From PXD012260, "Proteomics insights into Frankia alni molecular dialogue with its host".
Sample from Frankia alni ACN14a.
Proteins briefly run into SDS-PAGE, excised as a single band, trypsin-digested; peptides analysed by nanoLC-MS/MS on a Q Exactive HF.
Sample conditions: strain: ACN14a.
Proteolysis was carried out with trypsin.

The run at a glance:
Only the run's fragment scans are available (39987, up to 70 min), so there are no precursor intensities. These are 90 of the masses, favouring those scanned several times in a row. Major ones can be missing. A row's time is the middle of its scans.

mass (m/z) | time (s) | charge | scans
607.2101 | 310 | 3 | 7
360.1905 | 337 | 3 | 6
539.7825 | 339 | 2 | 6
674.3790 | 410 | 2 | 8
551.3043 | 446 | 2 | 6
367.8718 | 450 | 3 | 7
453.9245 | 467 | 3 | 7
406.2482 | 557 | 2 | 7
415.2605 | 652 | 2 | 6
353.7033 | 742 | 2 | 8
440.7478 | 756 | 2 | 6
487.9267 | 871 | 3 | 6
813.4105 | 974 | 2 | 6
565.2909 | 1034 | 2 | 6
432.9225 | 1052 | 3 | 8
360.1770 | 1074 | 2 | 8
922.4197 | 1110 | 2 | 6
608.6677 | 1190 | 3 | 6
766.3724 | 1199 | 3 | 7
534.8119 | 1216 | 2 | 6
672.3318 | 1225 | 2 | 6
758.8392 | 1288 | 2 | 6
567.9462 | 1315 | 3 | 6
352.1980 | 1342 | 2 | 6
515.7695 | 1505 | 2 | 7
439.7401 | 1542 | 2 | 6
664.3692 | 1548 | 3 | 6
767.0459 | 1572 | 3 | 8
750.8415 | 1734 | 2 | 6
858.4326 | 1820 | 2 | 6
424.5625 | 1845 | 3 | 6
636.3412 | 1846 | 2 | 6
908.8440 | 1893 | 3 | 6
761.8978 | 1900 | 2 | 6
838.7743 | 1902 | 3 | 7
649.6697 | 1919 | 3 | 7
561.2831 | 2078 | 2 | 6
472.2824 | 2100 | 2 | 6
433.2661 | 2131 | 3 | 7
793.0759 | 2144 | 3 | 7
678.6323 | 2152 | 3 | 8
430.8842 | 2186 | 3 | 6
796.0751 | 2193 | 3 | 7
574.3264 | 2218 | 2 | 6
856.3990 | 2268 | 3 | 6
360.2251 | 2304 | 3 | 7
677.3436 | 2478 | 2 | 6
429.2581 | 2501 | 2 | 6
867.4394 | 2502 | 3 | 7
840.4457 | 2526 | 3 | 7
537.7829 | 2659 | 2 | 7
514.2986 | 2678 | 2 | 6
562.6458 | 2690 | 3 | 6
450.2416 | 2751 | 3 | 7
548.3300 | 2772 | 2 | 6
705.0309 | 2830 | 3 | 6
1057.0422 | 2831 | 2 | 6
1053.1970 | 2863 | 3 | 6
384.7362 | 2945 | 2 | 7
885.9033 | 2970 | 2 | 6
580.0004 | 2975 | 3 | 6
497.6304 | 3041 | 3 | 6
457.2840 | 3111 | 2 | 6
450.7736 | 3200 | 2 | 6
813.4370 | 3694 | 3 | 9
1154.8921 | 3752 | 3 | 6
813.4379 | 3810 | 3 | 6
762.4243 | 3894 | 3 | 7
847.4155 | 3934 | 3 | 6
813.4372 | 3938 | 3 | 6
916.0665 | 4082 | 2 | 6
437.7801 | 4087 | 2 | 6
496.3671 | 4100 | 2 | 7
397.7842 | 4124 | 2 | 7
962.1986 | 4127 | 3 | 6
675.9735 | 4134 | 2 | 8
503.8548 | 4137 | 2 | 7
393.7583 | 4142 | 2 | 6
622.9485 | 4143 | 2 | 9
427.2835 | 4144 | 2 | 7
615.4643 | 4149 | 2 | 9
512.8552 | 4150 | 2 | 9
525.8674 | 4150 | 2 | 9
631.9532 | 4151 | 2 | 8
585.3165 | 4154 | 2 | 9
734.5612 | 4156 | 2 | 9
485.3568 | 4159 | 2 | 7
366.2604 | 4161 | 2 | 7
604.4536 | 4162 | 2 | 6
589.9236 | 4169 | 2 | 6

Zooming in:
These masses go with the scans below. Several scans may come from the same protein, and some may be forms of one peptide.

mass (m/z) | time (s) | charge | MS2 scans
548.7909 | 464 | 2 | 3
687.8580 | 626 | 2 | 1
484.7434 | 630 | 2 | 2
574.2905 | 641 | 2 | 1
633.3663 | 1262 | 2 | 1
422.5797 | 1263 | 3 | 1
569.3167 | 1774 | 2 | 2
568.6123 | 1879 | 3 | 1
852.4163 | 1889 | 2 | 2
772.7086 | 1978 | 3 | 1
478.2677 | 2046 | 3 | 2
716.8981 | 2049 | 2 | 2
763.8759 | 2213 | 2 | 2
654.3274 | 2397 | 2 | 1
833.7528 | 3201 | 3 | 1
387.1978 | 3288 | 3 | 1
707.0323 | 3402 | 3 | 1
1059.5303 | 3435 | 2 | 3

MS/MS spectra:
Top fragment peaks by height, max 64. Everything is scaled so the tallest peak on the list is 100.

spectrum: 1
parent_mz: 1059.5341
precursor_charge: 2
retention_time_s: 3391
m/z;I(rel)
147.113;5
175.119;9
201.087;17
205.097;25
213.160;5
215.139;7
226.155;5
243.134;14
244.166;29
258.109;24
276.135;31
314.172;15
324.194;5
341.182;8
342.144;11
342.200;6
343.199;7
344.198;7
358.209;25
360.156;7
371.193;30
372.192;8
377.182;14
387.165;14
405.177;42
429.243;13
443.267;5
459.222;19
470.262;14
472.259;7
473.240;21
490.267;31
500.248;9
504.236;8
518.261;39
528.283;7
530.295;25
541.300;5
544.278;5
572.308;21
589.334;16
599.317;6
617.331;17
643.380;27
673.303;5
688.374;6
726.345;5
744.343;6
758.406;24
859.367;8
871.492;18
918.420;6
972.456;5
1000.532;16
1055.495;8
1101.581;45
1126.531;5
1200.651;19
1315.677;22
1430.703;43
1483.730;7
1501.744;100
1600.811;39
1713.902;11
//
First choice: FGAELVADDVTELDLTANPK
Reliability: 99%
Other contenders: nothing close
Peak identities: 147.113: y1, 201.087: internal AE, 205.097: b2, 213.160: internal LV, 215.139: internal LT, 226.155: y2-H2O, 243.134: internal EL, 244.166: y2, 258.109: internal GAE, 276.135: b3, 314.172: internal AEL, 324.194: internal ELV-H2O, 341.182: y3-NH3, 342.200: internal ELV, 358.209: y3, 371.193: internal GAEL, 377.182: a4, 387.165: b4-H2O, 405.177: b4, 429.243: y4, 490.267: a5, 500.248: b5-H2O, 518.261: b5, 530.295: y5, 589.334: a6, 599.317: b6-H2O, 617.331: b6, 643.380: y6, 688.374: b7, 758.406: y7, 871.492: y8, 918.420: b9, 1000.532: y9, 1101.581: y10, 1200.651: y11, 1315.677: y12, 1430.703: y13, 1483.730: y14-H2O, 1501.744: y14, 1600.811: y15, 1713.902: y16

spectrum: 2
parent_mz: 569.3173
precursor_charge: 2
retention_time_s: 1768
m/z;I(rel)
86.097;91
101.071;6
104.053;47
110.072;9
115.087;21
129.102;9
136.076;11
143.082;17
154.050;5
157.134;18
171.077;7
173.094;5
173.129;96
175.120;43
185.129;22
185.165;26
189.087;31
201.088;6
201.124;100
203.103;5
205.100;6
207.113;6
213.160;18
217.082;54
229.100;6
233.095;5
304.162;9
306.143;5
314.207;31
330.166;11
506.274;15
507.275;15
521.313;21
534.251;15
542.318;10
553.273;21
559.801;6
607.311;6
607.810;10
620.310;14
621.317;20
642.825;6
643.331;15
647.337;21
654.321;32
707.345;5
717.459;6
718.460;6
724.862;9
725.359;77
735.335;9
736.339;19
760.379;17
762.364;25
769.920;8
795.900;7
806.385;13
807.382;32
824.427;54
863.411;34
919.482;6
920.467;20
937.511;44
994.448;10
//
First choice: TVIVATGSAYR
Reliability: 99%
Other contenders: nothing close
Peak identities: 86.097: imm(L/I), 136.076: imm(Y), 173.094: internal AT, 173.129: a2, 175.120: y1, 185.165: internal VI-CO, 201.124: b2, 213.160: internal VI, 314.207: b3, 553.273: y5, 654.321: y6, 707.345: y7-H2O, 725.359: y7, 824.427: y8, 937.511: y9

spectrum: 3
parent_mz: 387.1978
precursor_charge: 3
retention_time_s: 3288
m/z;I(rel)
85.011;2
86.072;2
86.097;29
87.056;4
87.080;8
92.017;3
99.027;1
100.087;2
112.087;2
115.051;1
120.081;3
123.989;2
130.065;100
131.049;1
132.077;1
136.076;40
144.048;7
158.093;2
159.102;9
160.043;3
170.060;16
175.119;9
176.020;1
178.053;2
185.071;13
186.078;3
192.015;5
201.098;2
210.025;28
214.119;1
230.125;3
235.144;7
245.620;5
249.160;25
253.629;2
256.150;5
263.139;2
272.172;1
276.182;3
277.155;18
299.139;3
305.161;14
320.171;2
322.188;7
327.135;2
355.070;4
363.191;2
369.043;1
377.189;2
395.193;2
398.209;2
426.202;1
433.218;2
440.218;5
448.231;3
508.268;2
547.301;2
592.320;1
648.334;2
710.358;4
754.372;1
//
First choice: no confident match

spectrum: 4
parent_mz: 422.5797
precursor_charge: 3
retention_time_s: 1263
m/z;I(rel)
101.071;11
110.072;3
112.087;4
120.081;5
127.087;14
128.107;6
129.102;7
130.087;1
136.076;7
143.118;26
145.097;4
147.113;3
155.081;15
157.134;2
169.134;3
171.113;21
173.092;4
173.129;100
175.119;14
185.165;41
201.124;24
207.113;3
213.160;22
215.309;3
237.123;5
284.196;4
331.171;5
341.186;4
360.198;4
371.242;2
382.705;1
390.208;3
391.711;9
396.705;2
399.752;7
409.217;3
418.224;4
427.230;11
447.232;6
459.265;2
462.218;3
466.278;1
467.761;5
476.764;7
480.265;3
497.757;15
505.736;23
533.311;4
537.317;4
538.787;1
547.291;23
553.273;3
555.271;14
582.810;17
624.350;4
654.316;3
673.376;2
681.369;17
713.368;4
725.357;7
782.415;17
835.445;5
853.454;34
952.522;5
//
Compared with scan 2, this peptide measures about 128.10 Da heavier. The peaks in common include scan 2's b2. Moved by the same mass: scan 2's y5 to 681.369 (y6 here), y6 to 782.415 (y7 here), y7 to 853.454 (y8 here), y8 to 952.522 (y9 here).
First choice: TVIVATGSAYRK
Reliability: 99%
Other contenders: nothing close
Peak identities: 112.087: imm(R-NH3), 129.102: y1-H2O, 130.087: y1-NH3, 136.076: imm(Y), 143.118: internal VA-CO, 145.097: internal AT-CO, 147.113: y1, 155.081: internal AT-H2O, 171.113: internal VA, 173.092: internal AT, 173.129: a2, 185.165: internal VI-CO, 201.124: b2, 213.160: internal VI, 284.196: internal IVA, 341.186: y6++, 382.705: y7-H2O++, 391.711: y7++, 418.224: y8-H2O++, 427.230: y8++, 466.278: y3, 467.761: y9-H2O++, 476.764: y9++, 533.311: y10++, 537.317: y4, 624.350: y5, 681.369: y6, 782.415: y7, 835.445: y8-H2O, 853.454: y8, 952.522: y9

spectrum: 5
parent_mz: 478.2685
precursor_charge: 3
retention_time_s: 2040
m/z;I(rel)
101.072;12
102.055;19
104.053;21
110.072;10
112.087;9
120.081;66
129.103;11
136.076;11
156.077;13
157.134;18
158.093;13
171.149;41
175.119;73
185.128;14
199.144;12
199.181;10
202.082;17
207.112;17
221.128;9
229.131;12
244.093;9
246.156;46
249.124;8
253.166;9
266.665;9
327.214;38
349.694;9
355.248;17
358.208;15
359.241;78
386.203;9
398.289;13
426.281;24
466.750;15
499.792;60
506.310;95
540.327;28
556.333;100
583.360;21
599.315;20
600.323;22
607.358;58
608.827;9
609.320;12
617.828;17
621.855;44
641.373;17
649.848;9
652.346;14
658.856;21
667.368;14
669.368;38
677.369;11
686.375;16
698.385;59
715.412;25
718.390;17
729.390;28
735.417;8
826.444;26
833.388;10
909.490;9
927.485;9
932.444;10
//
First choice: VVRVEDQTFLAR
Reliability: 99%
Other contenders: nothing close
Peak identities: 101.072: imm(Q), 102.055: imm(E), 112.087: imm(R-NH3), 120.081: imm(F), 157.134: internal LA-CO, 158.093: y1-NH3, 171.149: a2, 175.119: y1, 185.128: internal LA, 199.144: b2, 221.128: internal TF-CO, 229.131: y2-NH3, 244.093: internal DQ, 246.156: y2, 249.124: internal TF, 349.694: b6++, 355.248: b3, 359.241: y3, 506.310: y4, 583.360: b5, 607.358: y5, 608.827: y10-H2O++, 609.320: y10-NH3++, 617.828: y10++, 658.856: y11-NH3++, 667.368: y11++, 698.385: b6, 718.390: y6-NH3, 735.417: y6, 826.444: b7, 927.485: b8

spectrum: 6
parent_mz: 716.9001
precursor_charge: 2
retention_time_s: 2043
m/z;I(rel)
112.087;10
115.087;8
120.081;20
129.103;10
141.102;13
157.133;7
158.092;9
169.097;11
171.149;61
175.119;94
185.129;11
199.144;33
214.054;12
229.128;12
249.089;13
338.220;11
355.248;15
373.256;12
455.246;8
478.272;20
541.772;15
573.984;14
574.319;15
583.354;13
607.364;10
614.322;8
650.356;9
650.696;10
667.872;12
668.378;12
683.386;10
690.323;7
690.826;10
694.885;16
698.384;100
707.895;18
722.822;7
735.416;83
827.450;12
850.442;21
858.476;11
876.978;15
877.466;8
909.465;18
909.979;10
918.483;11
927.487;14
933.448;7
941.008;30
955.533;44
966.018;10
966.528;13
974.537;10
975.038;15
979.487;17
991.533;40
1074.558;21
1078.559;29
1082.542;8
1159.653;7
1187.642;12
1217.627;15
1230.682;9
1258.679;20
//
The same neutral mass as scan 5, at another charge and at about the same time. Recurring here: scan 5's b2, b3, b5, b6, b8, y1 and y6.
First choice: VVRVEDQTFLAR
Reliability: 99%
Other contenders: nothing close
Peak identities: 112.087: imm(R-NH3), 120.081: imm(F), 157.133: internal LA-CO, 158.092: y1-NH3, 171.149: a2, 175.119: y1, 185.129: internal LA, 199.144: b2, 229.128: y2-NH3, 338.220: b3-NH3, 355.248: b3, 455.246: b8-H2O++, 583.354: b5, 698.384: b6, 707.895: precursor-H2O++, 735.416: y6, 850.442: y7, 927.487: b8, 979.487: y8, 1074.558: b9, 1078.559: y9, 1159.653: a10, 1187.642: b10, 1217.627: y10-NH3, 1230.682: a11, 1258.679: b11

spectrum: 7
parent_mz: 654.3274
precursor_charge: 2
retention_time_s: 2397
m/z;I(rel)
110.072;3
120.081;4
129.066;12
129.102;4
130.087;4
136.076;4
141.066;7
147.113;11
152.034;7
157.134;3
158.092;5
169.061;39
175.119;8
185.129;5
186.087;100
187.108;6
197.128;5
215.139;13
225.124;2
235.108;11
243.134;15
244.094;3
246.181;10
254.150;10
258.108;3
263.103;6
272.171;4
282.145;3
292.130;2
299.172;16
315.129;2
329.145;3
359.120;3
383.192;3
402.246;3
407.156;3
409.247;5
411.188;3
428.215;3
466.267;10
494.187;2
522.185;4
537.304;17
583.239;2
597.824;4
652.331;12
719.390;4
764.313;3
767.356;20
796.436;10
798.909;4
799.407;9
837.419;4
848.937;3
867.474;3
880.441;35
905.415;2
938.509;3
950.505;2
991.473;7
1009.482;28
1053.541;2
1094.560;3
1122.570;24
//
First choice: GQLELDDAGYVK
Reliability: 99%
Other contenders: nothing close
Peak identities: 129.066: internal AG, 129.102: y1-H2O, 130.087: y1-NH3, 136.076: imm(Y), 147.113: y1, 158.092: a2, 169.061: b2-NH3, 186.087: b2, 215.139: internal LE-CO, 225.124: internal LE-H2O, 243.134: internal LE, 244.094: internal DAG, 246.181: y2, 282.145: b3-NH3, 292.130: internal AGY, 299.172: b3, 359.120: internal DDAG, 407.156: internal DAGY, 409.247: y3, 411.188: b4-NH3, 428.215: b4, 466.267: y4, 537.304: y5, 652.331: y6, 767.356: y7, 880.441: y8, 991.473: y9-H2O, 1009.482: y9, 1122.570: y10
Another precursor seems to contribute: DVGSLNGTYLNR (2+), giving 175.119: y1, 402.246: y3, 837.419: y7, 950.505: y8, 1094.560: y10

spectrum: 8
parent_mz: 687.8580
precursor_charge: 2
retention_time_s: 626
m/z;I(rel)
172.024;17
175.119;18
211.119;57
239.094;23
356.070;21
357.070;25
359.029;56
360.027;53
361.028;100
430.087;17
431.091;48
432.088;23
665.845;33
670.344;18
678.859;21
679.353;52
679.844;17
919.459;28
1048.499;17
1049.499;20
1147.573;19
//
First choice: ARVEAATSAAGGGTR
Reliability: 90%
Other contenders: nothing close
Peak identities: 175.119: y1, 211.119: b2-NH3, 678.859: precursor-H2O++, 679.353: precursor-NH3++, 919.459: y11, 1048.499: y12, 1049.499: y12 isotope, 1147.573: y13

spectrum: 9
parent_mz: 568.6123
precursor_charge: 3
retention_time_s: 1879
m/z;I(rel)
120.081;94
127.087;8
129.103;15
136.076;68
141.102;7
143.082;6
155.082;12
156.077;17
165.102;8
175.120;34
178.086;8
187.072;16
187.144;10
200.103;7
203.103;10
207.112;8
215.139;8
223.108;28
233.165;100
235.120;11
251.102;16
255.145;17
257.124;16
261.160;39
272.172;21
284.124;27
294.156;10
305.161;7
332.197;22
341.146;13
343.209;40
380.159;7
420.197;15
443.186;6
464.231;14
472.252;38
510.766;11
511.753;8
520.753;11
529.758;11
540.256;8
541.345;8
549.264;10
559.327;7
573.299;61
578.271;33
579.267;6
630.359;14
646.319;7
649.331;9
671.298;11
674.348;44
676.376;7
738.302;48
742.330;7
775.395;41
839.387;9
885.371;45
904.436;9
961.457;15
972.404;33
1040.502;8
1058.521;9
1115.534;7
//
First choice: FIAAGEGPGETTTEAPR
Reliability: 99%
Other contenders: nothing close
Peak identities: 120.081: imm(F), 127.087: internal GP-CO, 143.082: internal AA, 155.082: internal GP, 175.120: y1, 187.072: internal GE, 200.103: internal AAG, 203.103: internal TT, 233.165: a2, 255.145: y2-NH3, 261.160: b2, 272.172: y2, 284.124: internal EGP, 332.197: b3, 341.146: internal GEGP, 343.209: y3, 472.252: y4, 520.753: y10-H2O++, 529.758: y10++, 549.264: y11-H2O++, 573.299: y5, 646.319: b7, 674.348: y6, 775.395: y7, 904.436: y8, 961.457: y9, 1040.502: y10-H2O, 1058.521: y10, 1115.534: y11
Another precursor seems to contribute: YSFC(+57.02)NGMTR (2+), giving 251.102: b2, 464.231: y4, 578.271: y5, 738.302: y6, 885.371: y7, 972.404: y8

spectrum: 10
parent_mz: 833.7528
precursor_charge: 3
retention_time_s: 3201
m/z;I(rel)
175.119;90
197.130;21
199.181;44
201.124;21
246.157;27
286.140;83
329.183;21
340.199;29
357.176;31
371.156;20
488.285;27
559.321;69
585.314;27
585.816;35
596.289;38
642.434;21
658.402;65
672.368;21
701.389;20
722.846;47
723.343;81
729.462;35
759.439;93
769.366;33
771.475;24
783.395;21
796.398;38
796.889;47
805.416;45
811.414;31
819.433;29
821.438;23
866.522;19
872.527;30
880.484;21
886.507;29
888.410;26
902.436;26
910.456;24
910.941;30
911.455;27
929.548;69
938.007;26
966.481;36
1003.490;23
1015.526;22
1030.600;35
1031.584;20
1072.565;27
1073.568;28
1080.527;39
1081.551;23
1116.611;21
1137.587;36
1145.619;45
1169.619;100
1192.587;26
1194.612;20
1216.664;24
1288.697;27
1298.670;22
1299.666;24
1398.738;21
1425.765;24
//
First choice: AVDAPSPTGPDTTAADTGLTVAELAR picked at isotope +2
Reliability: 99%
Other contenders: nothing close
Peak identities: 175.119: y1, 246.157: y2, 286.140: b3, 329.183: a4, 357.176: b4, 371.156: internal DAPS, 488.285: y4, 559.321: y5, 759.439: y7, 796.398: b9, 872.527: y8, 929.548: y9, 1030.600: y10, 1145.619: y11, 1216.664: y12

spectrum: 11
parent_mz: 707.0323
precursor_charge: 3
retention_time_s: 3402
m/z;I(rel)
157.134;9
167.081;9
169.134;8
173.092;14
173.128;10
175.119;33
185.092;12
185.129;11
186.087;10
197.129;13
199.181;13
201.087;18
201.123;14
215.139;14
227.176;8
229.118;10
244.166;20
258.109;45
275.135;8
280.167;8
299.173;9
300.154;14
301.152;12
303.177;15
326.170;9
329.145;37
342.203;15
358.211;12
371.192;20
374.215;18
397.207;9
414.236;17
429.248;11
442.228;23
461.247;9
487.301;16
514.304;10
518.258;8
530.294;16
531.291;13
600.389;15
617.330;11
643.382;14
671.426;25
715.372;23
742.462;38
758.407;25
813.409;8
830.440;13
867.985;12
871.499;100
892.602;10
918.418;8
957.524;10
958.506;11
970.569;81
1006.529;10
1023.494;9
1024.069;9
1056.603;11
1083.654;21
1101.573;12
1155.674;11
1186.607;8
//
First choice: FGAELVADDVTELDLTANPK picked at isotope +1
Reliability: 90%
Other contenders: nothing close
Peak identities: 244.166: y2, 258.109: internal GAE, 342.203: internal ELV, 358.211: y3, 371.192: y7-NH3++, 429.248: y4, 518.258: b5, 530.294: y5, 617.330: b6, 643.382: y6, 758.407: y7, 871.499: y8, 918.418: b9, 1101.573: y10

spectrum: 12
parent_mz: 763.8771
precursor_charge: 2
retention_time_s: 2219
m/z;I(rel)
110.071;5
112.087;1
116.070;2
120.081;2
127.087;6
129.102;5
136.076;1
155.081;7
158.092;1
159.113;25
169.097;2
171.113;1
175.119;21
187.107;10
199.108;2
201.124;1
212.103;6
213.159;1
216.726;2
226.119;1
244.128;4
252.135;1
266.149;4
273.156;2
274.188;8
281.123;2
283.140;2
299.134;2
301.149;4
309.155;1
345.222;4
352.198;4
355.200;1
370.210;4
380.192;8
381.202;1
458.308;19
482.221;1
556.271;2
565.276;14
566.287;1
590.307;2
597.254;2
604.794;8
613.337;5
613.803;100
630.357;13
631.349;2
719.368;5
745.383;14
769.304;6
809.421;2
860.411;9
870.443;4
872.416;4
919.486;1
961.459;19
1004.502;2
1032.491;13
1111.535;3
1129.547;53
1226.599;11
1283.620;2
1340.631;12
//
First choice: SVGGPPATDDGDLGIR
Reliability: 99%
Other contenders: nothing close
Peak identities: 112.087: imm(R-NH3), 127.087: internal GP-CO, 155.081: internal GP, 158.092: y1-NH3, 159.113: a2, 169.097: b2-H2O, 171.113: internal LG, 175.119: y1, 187.107: b2, 212.103: internal GGP, 226.119: b3-H2O, 244.128: b3, 252.135: internal GPP, 266.149: internal PPA, 273.156: a4, 283.140: b4-H2O, 301.149: b4, 309.155: internal GGPP, 345.222: y3, 380.192: b5-H2O, 458.308: y4, 482.221: internal PPATD, 556.271: y11-H2O++, 565.276: y11++, 566.287: b7, 597.254: internal PPATDD, 604.794: y12-H2O++, 613.337: y6-NH3, 613.803: y12++, 630.357: y6, 745.383: y7, 860.411: y8, 961.459: y9, 1032.491: y10, 1111.535: y11-H2O, 1129.547: y11, 1226.599: y12, 1283.620: y13, 1340.631: y14

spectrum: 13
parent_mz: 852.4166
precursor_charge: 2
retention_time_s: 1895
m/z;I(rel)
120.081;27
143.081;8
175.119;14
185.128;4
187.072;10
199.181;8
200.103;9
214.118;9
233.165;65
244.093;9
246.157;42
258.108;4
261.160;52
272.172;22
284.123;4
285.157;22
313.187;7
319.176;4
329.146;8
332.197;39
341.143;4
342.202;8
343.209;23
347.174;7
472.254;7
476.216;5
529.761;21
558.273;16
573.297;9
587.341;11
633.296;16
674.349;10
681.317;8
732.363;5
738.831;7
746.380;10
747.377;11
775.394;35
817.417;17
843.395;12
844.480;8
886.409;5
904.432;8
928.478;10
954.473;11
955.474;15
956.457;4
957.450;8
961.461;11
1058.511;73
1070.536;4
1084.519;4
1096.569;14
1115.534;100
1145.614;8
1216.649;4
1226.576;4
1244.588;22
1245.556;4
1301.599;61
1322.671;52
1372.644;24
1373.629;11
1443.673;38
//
Same neutral mass as scan 9, at another charge and at about the same time. Recurring here: that scan's y5, y6, y7, y8, y9, y10, y10++ and y11.
First choice: FIAAGEGPGETTTEAPR
Reliability: 99%
Other contenders: nothing close
Peak identities: 120.081: imm(F), 143.081: internal AA, 175.119: y1, 185.128: internal IA, 187.072: internal GE, 200.103: internal AAG, 233.165: a2, 244.093: internal GEG, 258.108: internal AGE, 261.160: b2, 272.172: y2, 284.123: internal EGP, 313.187: internal IAAG, 329.146: internal AAGE, 332.197: b3, 343.209: y3, 472.254: y4, 529.761: y10++, 558.273: y11++, 573.297: y5, 674.349: y6, 775.394: y7, 904.432: y8, 961.461: y9, 1058.511: y10, 1115.534: y11, 1226.576: y12-H2O, 1244.588: y12, 1301.599: y13, 1372.644: y14, 1443.673: y15

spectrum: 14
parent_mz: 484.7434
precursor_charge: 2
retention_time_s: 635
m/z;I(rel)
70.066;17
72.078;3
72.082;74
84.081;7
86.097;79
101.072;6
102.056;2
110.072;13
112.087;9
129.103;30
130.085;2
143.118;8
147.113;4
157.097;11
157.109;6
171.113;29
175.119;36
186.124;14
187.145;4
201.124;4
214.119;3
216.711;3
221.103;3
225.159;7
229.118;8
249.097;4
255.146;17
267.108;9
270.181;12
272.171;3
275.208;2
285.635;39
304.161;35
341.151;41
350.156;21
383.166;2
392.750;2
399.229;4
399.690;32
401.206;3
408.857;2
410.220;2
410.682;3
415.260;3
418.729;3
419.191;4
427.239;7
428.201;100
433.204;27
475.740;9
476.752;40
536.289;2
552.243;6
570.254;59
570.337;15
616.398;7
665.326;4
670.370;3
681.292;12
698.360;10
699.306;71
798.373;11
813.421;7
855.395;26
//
First choice: LGVEHEER
Reliability: 99%
Other contenders: nothing close
Peak identities: 72.082: imm(V), 86.097: imm(L/I), 102.056: imm(E), 110.072: imm(H), 112.087: imm(R-NH3), 129.103: internal GV-CO, 143.118: a2, 157.097: internal GV, 157.109: y1-H2O, 171.113: b2, 175.119: y1, 201.124: internal VE-CO, 229.118: internal VE, 249.097: internal EH-H2O, 267.108: internal EH, 270.181: b3, 285.635: y4++, 304.161: y2, 341.151: y5-H2O++, 350.156: y5++, 399.690: y6++, 428.201: y7++, 433.204: y3, 475.740: precursor-H2O++, 665.326: b6, 681.292: y5-H2O, 699.306: y5, 798.373: y6, 855.395: y7

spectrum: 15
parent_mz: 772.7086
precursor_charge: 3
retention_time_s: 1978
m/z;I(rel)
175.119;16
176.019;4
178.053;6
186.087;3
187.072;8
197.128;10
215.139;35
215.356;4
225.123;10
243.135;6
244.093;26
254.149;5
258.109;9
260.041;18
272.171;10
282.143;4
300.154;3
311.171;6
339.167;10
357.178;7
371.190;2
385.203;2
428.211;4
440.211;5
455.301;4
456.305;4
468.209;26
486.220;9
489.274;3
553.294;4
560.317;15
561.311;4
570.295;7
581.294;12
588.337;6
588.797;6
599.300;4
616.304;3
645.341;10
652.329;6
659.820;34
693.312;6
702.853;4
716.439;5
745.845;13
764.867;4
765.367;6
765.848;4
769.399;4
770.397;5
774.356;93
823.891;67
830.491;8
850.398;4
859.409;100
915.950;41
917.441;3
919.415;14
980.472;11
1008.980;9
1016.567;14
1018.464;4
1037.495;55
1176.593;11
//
First choice: ELGGEIAVGGDSGRVPESAGSSER
Reliability: 99%
Other contenders: nothing close
Peak identities: 175.119: y1, 187.072: internal GE, 197.128: internal VP, 215.139: a2, 225.123: b2-H2O, 243.135: b2, 244.093: internal GGE, 282.143: b3-H2O, 300.154: b3, 339.167: b4-H2O, 357.178: b4, 371.190: internal GEIA, 468.209: b5-H2O, 486.220: b5, 581.294: b6-H2O, 599.300: b6, 616.304: y12++, 652.329: b7-H2O, 659.820: y13++, 693.312: y7, 745.845: y15++, 765.848: y16-NH3++, 769.399: b8, 774.356: y16++, 823.891: y17++, 850.398: y18-H2O++, 859.409: y18++, 915.950: y19++, 919.415: y9, 980.472: y20++, 1008.980: y21++, 1037.495: y22++

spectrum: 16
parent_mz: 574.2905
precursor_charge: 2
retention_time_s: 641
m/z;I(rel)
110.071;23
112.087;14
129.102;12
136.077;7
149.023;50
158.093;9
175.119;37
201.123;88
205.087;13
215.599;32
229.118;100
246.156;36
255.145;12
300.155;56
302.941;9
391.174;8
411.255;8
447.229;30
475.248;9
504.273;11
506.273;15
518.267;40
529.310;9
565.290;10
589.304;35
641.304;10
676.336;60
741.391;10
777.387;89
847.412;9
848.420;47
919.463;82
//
First choice: VEAATSAAGGGTR
Reliability: 99%
Other contenders: nothing close
Peak identities: 112.087: imm(R-NH3), 158.093: y1-NH3, 175.119: y1, 201.123: a2, 229.118: b2, 300.155: b3, 447.229: y5, 518.267: y6, 589.304: y7, 676.336: y8, 777.387: y9, 848.420: y10, 919.463: y11

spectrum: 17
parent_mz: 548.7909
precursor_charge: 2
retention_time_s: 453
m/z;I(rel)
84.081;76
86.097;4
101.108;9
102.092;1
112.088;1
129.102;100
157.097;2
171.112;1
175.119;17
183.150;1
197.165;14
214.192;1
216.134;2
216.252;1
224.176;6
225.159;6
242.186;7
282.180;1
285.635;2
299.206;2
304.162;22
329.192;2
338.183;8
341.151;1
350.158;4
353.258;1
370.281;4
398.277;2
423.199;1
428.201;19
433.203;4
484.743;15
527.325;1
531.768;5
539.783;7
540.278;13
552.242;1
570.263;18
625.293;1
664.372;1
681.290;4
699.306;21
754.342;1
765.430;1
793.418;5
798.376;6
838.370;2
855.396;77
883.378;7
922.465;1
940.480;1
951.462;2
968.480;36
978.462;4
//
Compared with scan 14, this peptide measures about 128.09 Da heavier. The peaks in common include scan 14's y2, y3, y4++, y5, y5++, y6, y7 and y7++. Shifted by that mass: that scan's b2 to 299.206 (b3 here), b3 to 398.277 (b4 here), b6 to 793.418 (b7 here).
First choice: KLGVEHEER
Reliability: 99%
Other contenders: nothing close
Peak identities: 84.081: imm(K-NH3), 86.097: imm(L/I), 101.108: a1, 112.088: imm(R-NH3), 129.102: internal GV-CO, 157.097: internal GV, 171.112: internal LG, 175.119: y1, 214.192: a2, 224.176: b2-H2O, 225.159: b2-NH3, 242.186: b2, 282.180: b3-NH3, 285.635: y4++, 299.206: b3, 304.162: y2, 341.151: y5-H2O++, 350.158: y5++, 370.281: a4, 398.277: b4, 423.199: internal GVEH, 428.201: y7++, 433.203: y3, 484.743: y8++, 539.783: precursor-H2O++, 540.278: precursor-NH3++, 570.263: y4, 664.372: b6, 681.290: y5-H2O, 699.306: y5, 765.430: a7, 793.418: b7, 798.376: y6, 838.370: y7-NH3, 855.396: y7, 922.465: b8, 951.462: y8-NH3, 968.480: y8

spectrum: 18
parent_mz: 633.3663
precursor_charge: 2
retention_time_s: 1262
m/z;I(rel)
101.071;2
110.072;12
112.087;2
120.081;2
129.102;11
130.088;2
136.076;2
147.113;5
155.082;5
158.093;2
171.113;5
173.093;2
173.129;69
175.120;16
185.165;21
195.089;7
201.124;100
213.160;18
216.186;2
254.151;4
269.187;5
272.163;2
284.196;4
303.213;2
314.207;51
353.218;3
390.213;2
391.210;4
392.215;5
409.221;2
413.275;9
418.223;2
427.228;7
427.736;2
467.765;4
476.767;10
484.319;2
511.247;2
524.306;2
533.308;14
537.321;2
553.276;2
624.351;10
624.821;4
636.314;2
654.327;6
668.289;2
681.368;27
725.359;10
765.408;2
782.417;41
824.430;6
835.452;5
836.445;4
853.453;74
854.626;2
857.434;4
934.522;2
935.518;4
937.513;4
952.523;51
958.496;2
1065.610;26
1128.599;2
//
The same neutral mass as scan 4, at another charge and at about the same time. The peaks in common include scan 4's y5, y6, y7, y8, y8++, y9, y9++ and y10++.
First choice: TVIVATGSAYRK
Reliability: 99%
Other contenders: nothing close
Peak identities: 112.087: imm(R-NH3), 129.102: y1-H2O, 130.088: y1-NH3, 136.076: imm(Y), 147.113: y1, 155.082: internal AT-H2O, 171.113: internal VA, 173.093: internal AT, 173.129: a2, 185.165: internal VI-CO, 201.124: b2, 213.160: internal VI, 254.151: internal VAT-H2O, 272.163: internal VAT, 284.196: internal IVA, 303.213: y2, 314.207: b3, 391.210: internal AYR, 413.275: b4, 418.223: y8-H2O++, 427.228: y8++, 467.765: y9-H2O++, 476.767: y9++, 484.319: b5, 524.306: y10-H2O++, 533.308: y10++, 537.321: y4, 624.351: y5, 681.368: y6, 782.417: y7, 835.452: y8-H2O, 853.453: y8, 934.522: y9-H2O, 952.523: y9, 1065.610: y10

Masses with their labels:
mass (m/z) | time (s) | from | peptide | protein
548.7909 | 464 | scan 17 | KLGVEHEER | trxB
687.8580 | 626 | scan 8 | ARVEAATSAAGGGTR | Uncharacterized protein (Q0RR45)
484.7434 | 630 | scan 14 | LGVEHEER | trxB
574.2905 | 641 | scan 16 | VEAATSAAGGGTR | Uncharacterized protein (Q0RR45)
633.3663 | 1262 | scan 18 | TVIVATGSAYRK | trxB
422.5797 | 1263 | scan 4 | TVIVATGSAYRK | trxB
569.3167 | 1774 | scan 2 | TVIVATGSAYR | trxB
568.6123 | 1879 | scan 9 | FIAAGEGPGETTTEAPR | trxB
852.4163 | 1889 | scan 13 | FIAAGEGPGETTTEAPR | trxB
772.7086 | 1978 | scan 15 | ELGGEIAVGGDSGRVPESAGSSER | Uncharacterized protein (Q0RR45)
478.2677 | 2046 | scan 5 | VVRVEDQTFLAR | trxB
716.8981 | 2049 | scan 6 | VVRVEDQTFLAR | trxB
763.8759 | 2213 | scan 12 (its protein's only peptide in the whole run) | SVGGPPATDDGDLGIR | NADH:riboflavin 5'-phosphate oxidoreductase (NADH:FMN oxidoreductase) (Q0RKM2) (rests on one peptide)
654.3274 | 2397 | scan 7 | GQLELDDAGYVK | trxB
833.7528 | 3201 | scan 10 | AVDAPSPTGPDTTAADTGLTVAELAR picked at isotope +2 | Uncharacterized protein (Q0RR45)
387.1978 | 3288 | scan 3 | unknown | -
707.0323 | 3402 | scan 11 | FGAELVADDVTELDLTANPK picked at isotope +1 | trxB
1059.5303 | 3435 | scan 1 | FGAELVADDVTELDLTANPK | trxB

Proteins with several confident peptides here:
- Scans 1, 2, 4, 5, 6, 7, 9, 11, 13, 14, 17 and 18: 8 peptides of Thioredoxin reductase (trxB, Q0RAP6). These scans cover residues 72-123, 246-257 and 301-317 of its 326 residues.
- Scans 8, 10, 15 and 16: 4 peptides of Uncharacterized protein (FRAAL1317, Q0RR45). These scans cover residues 114-137 and 247-287 of its 662 residues.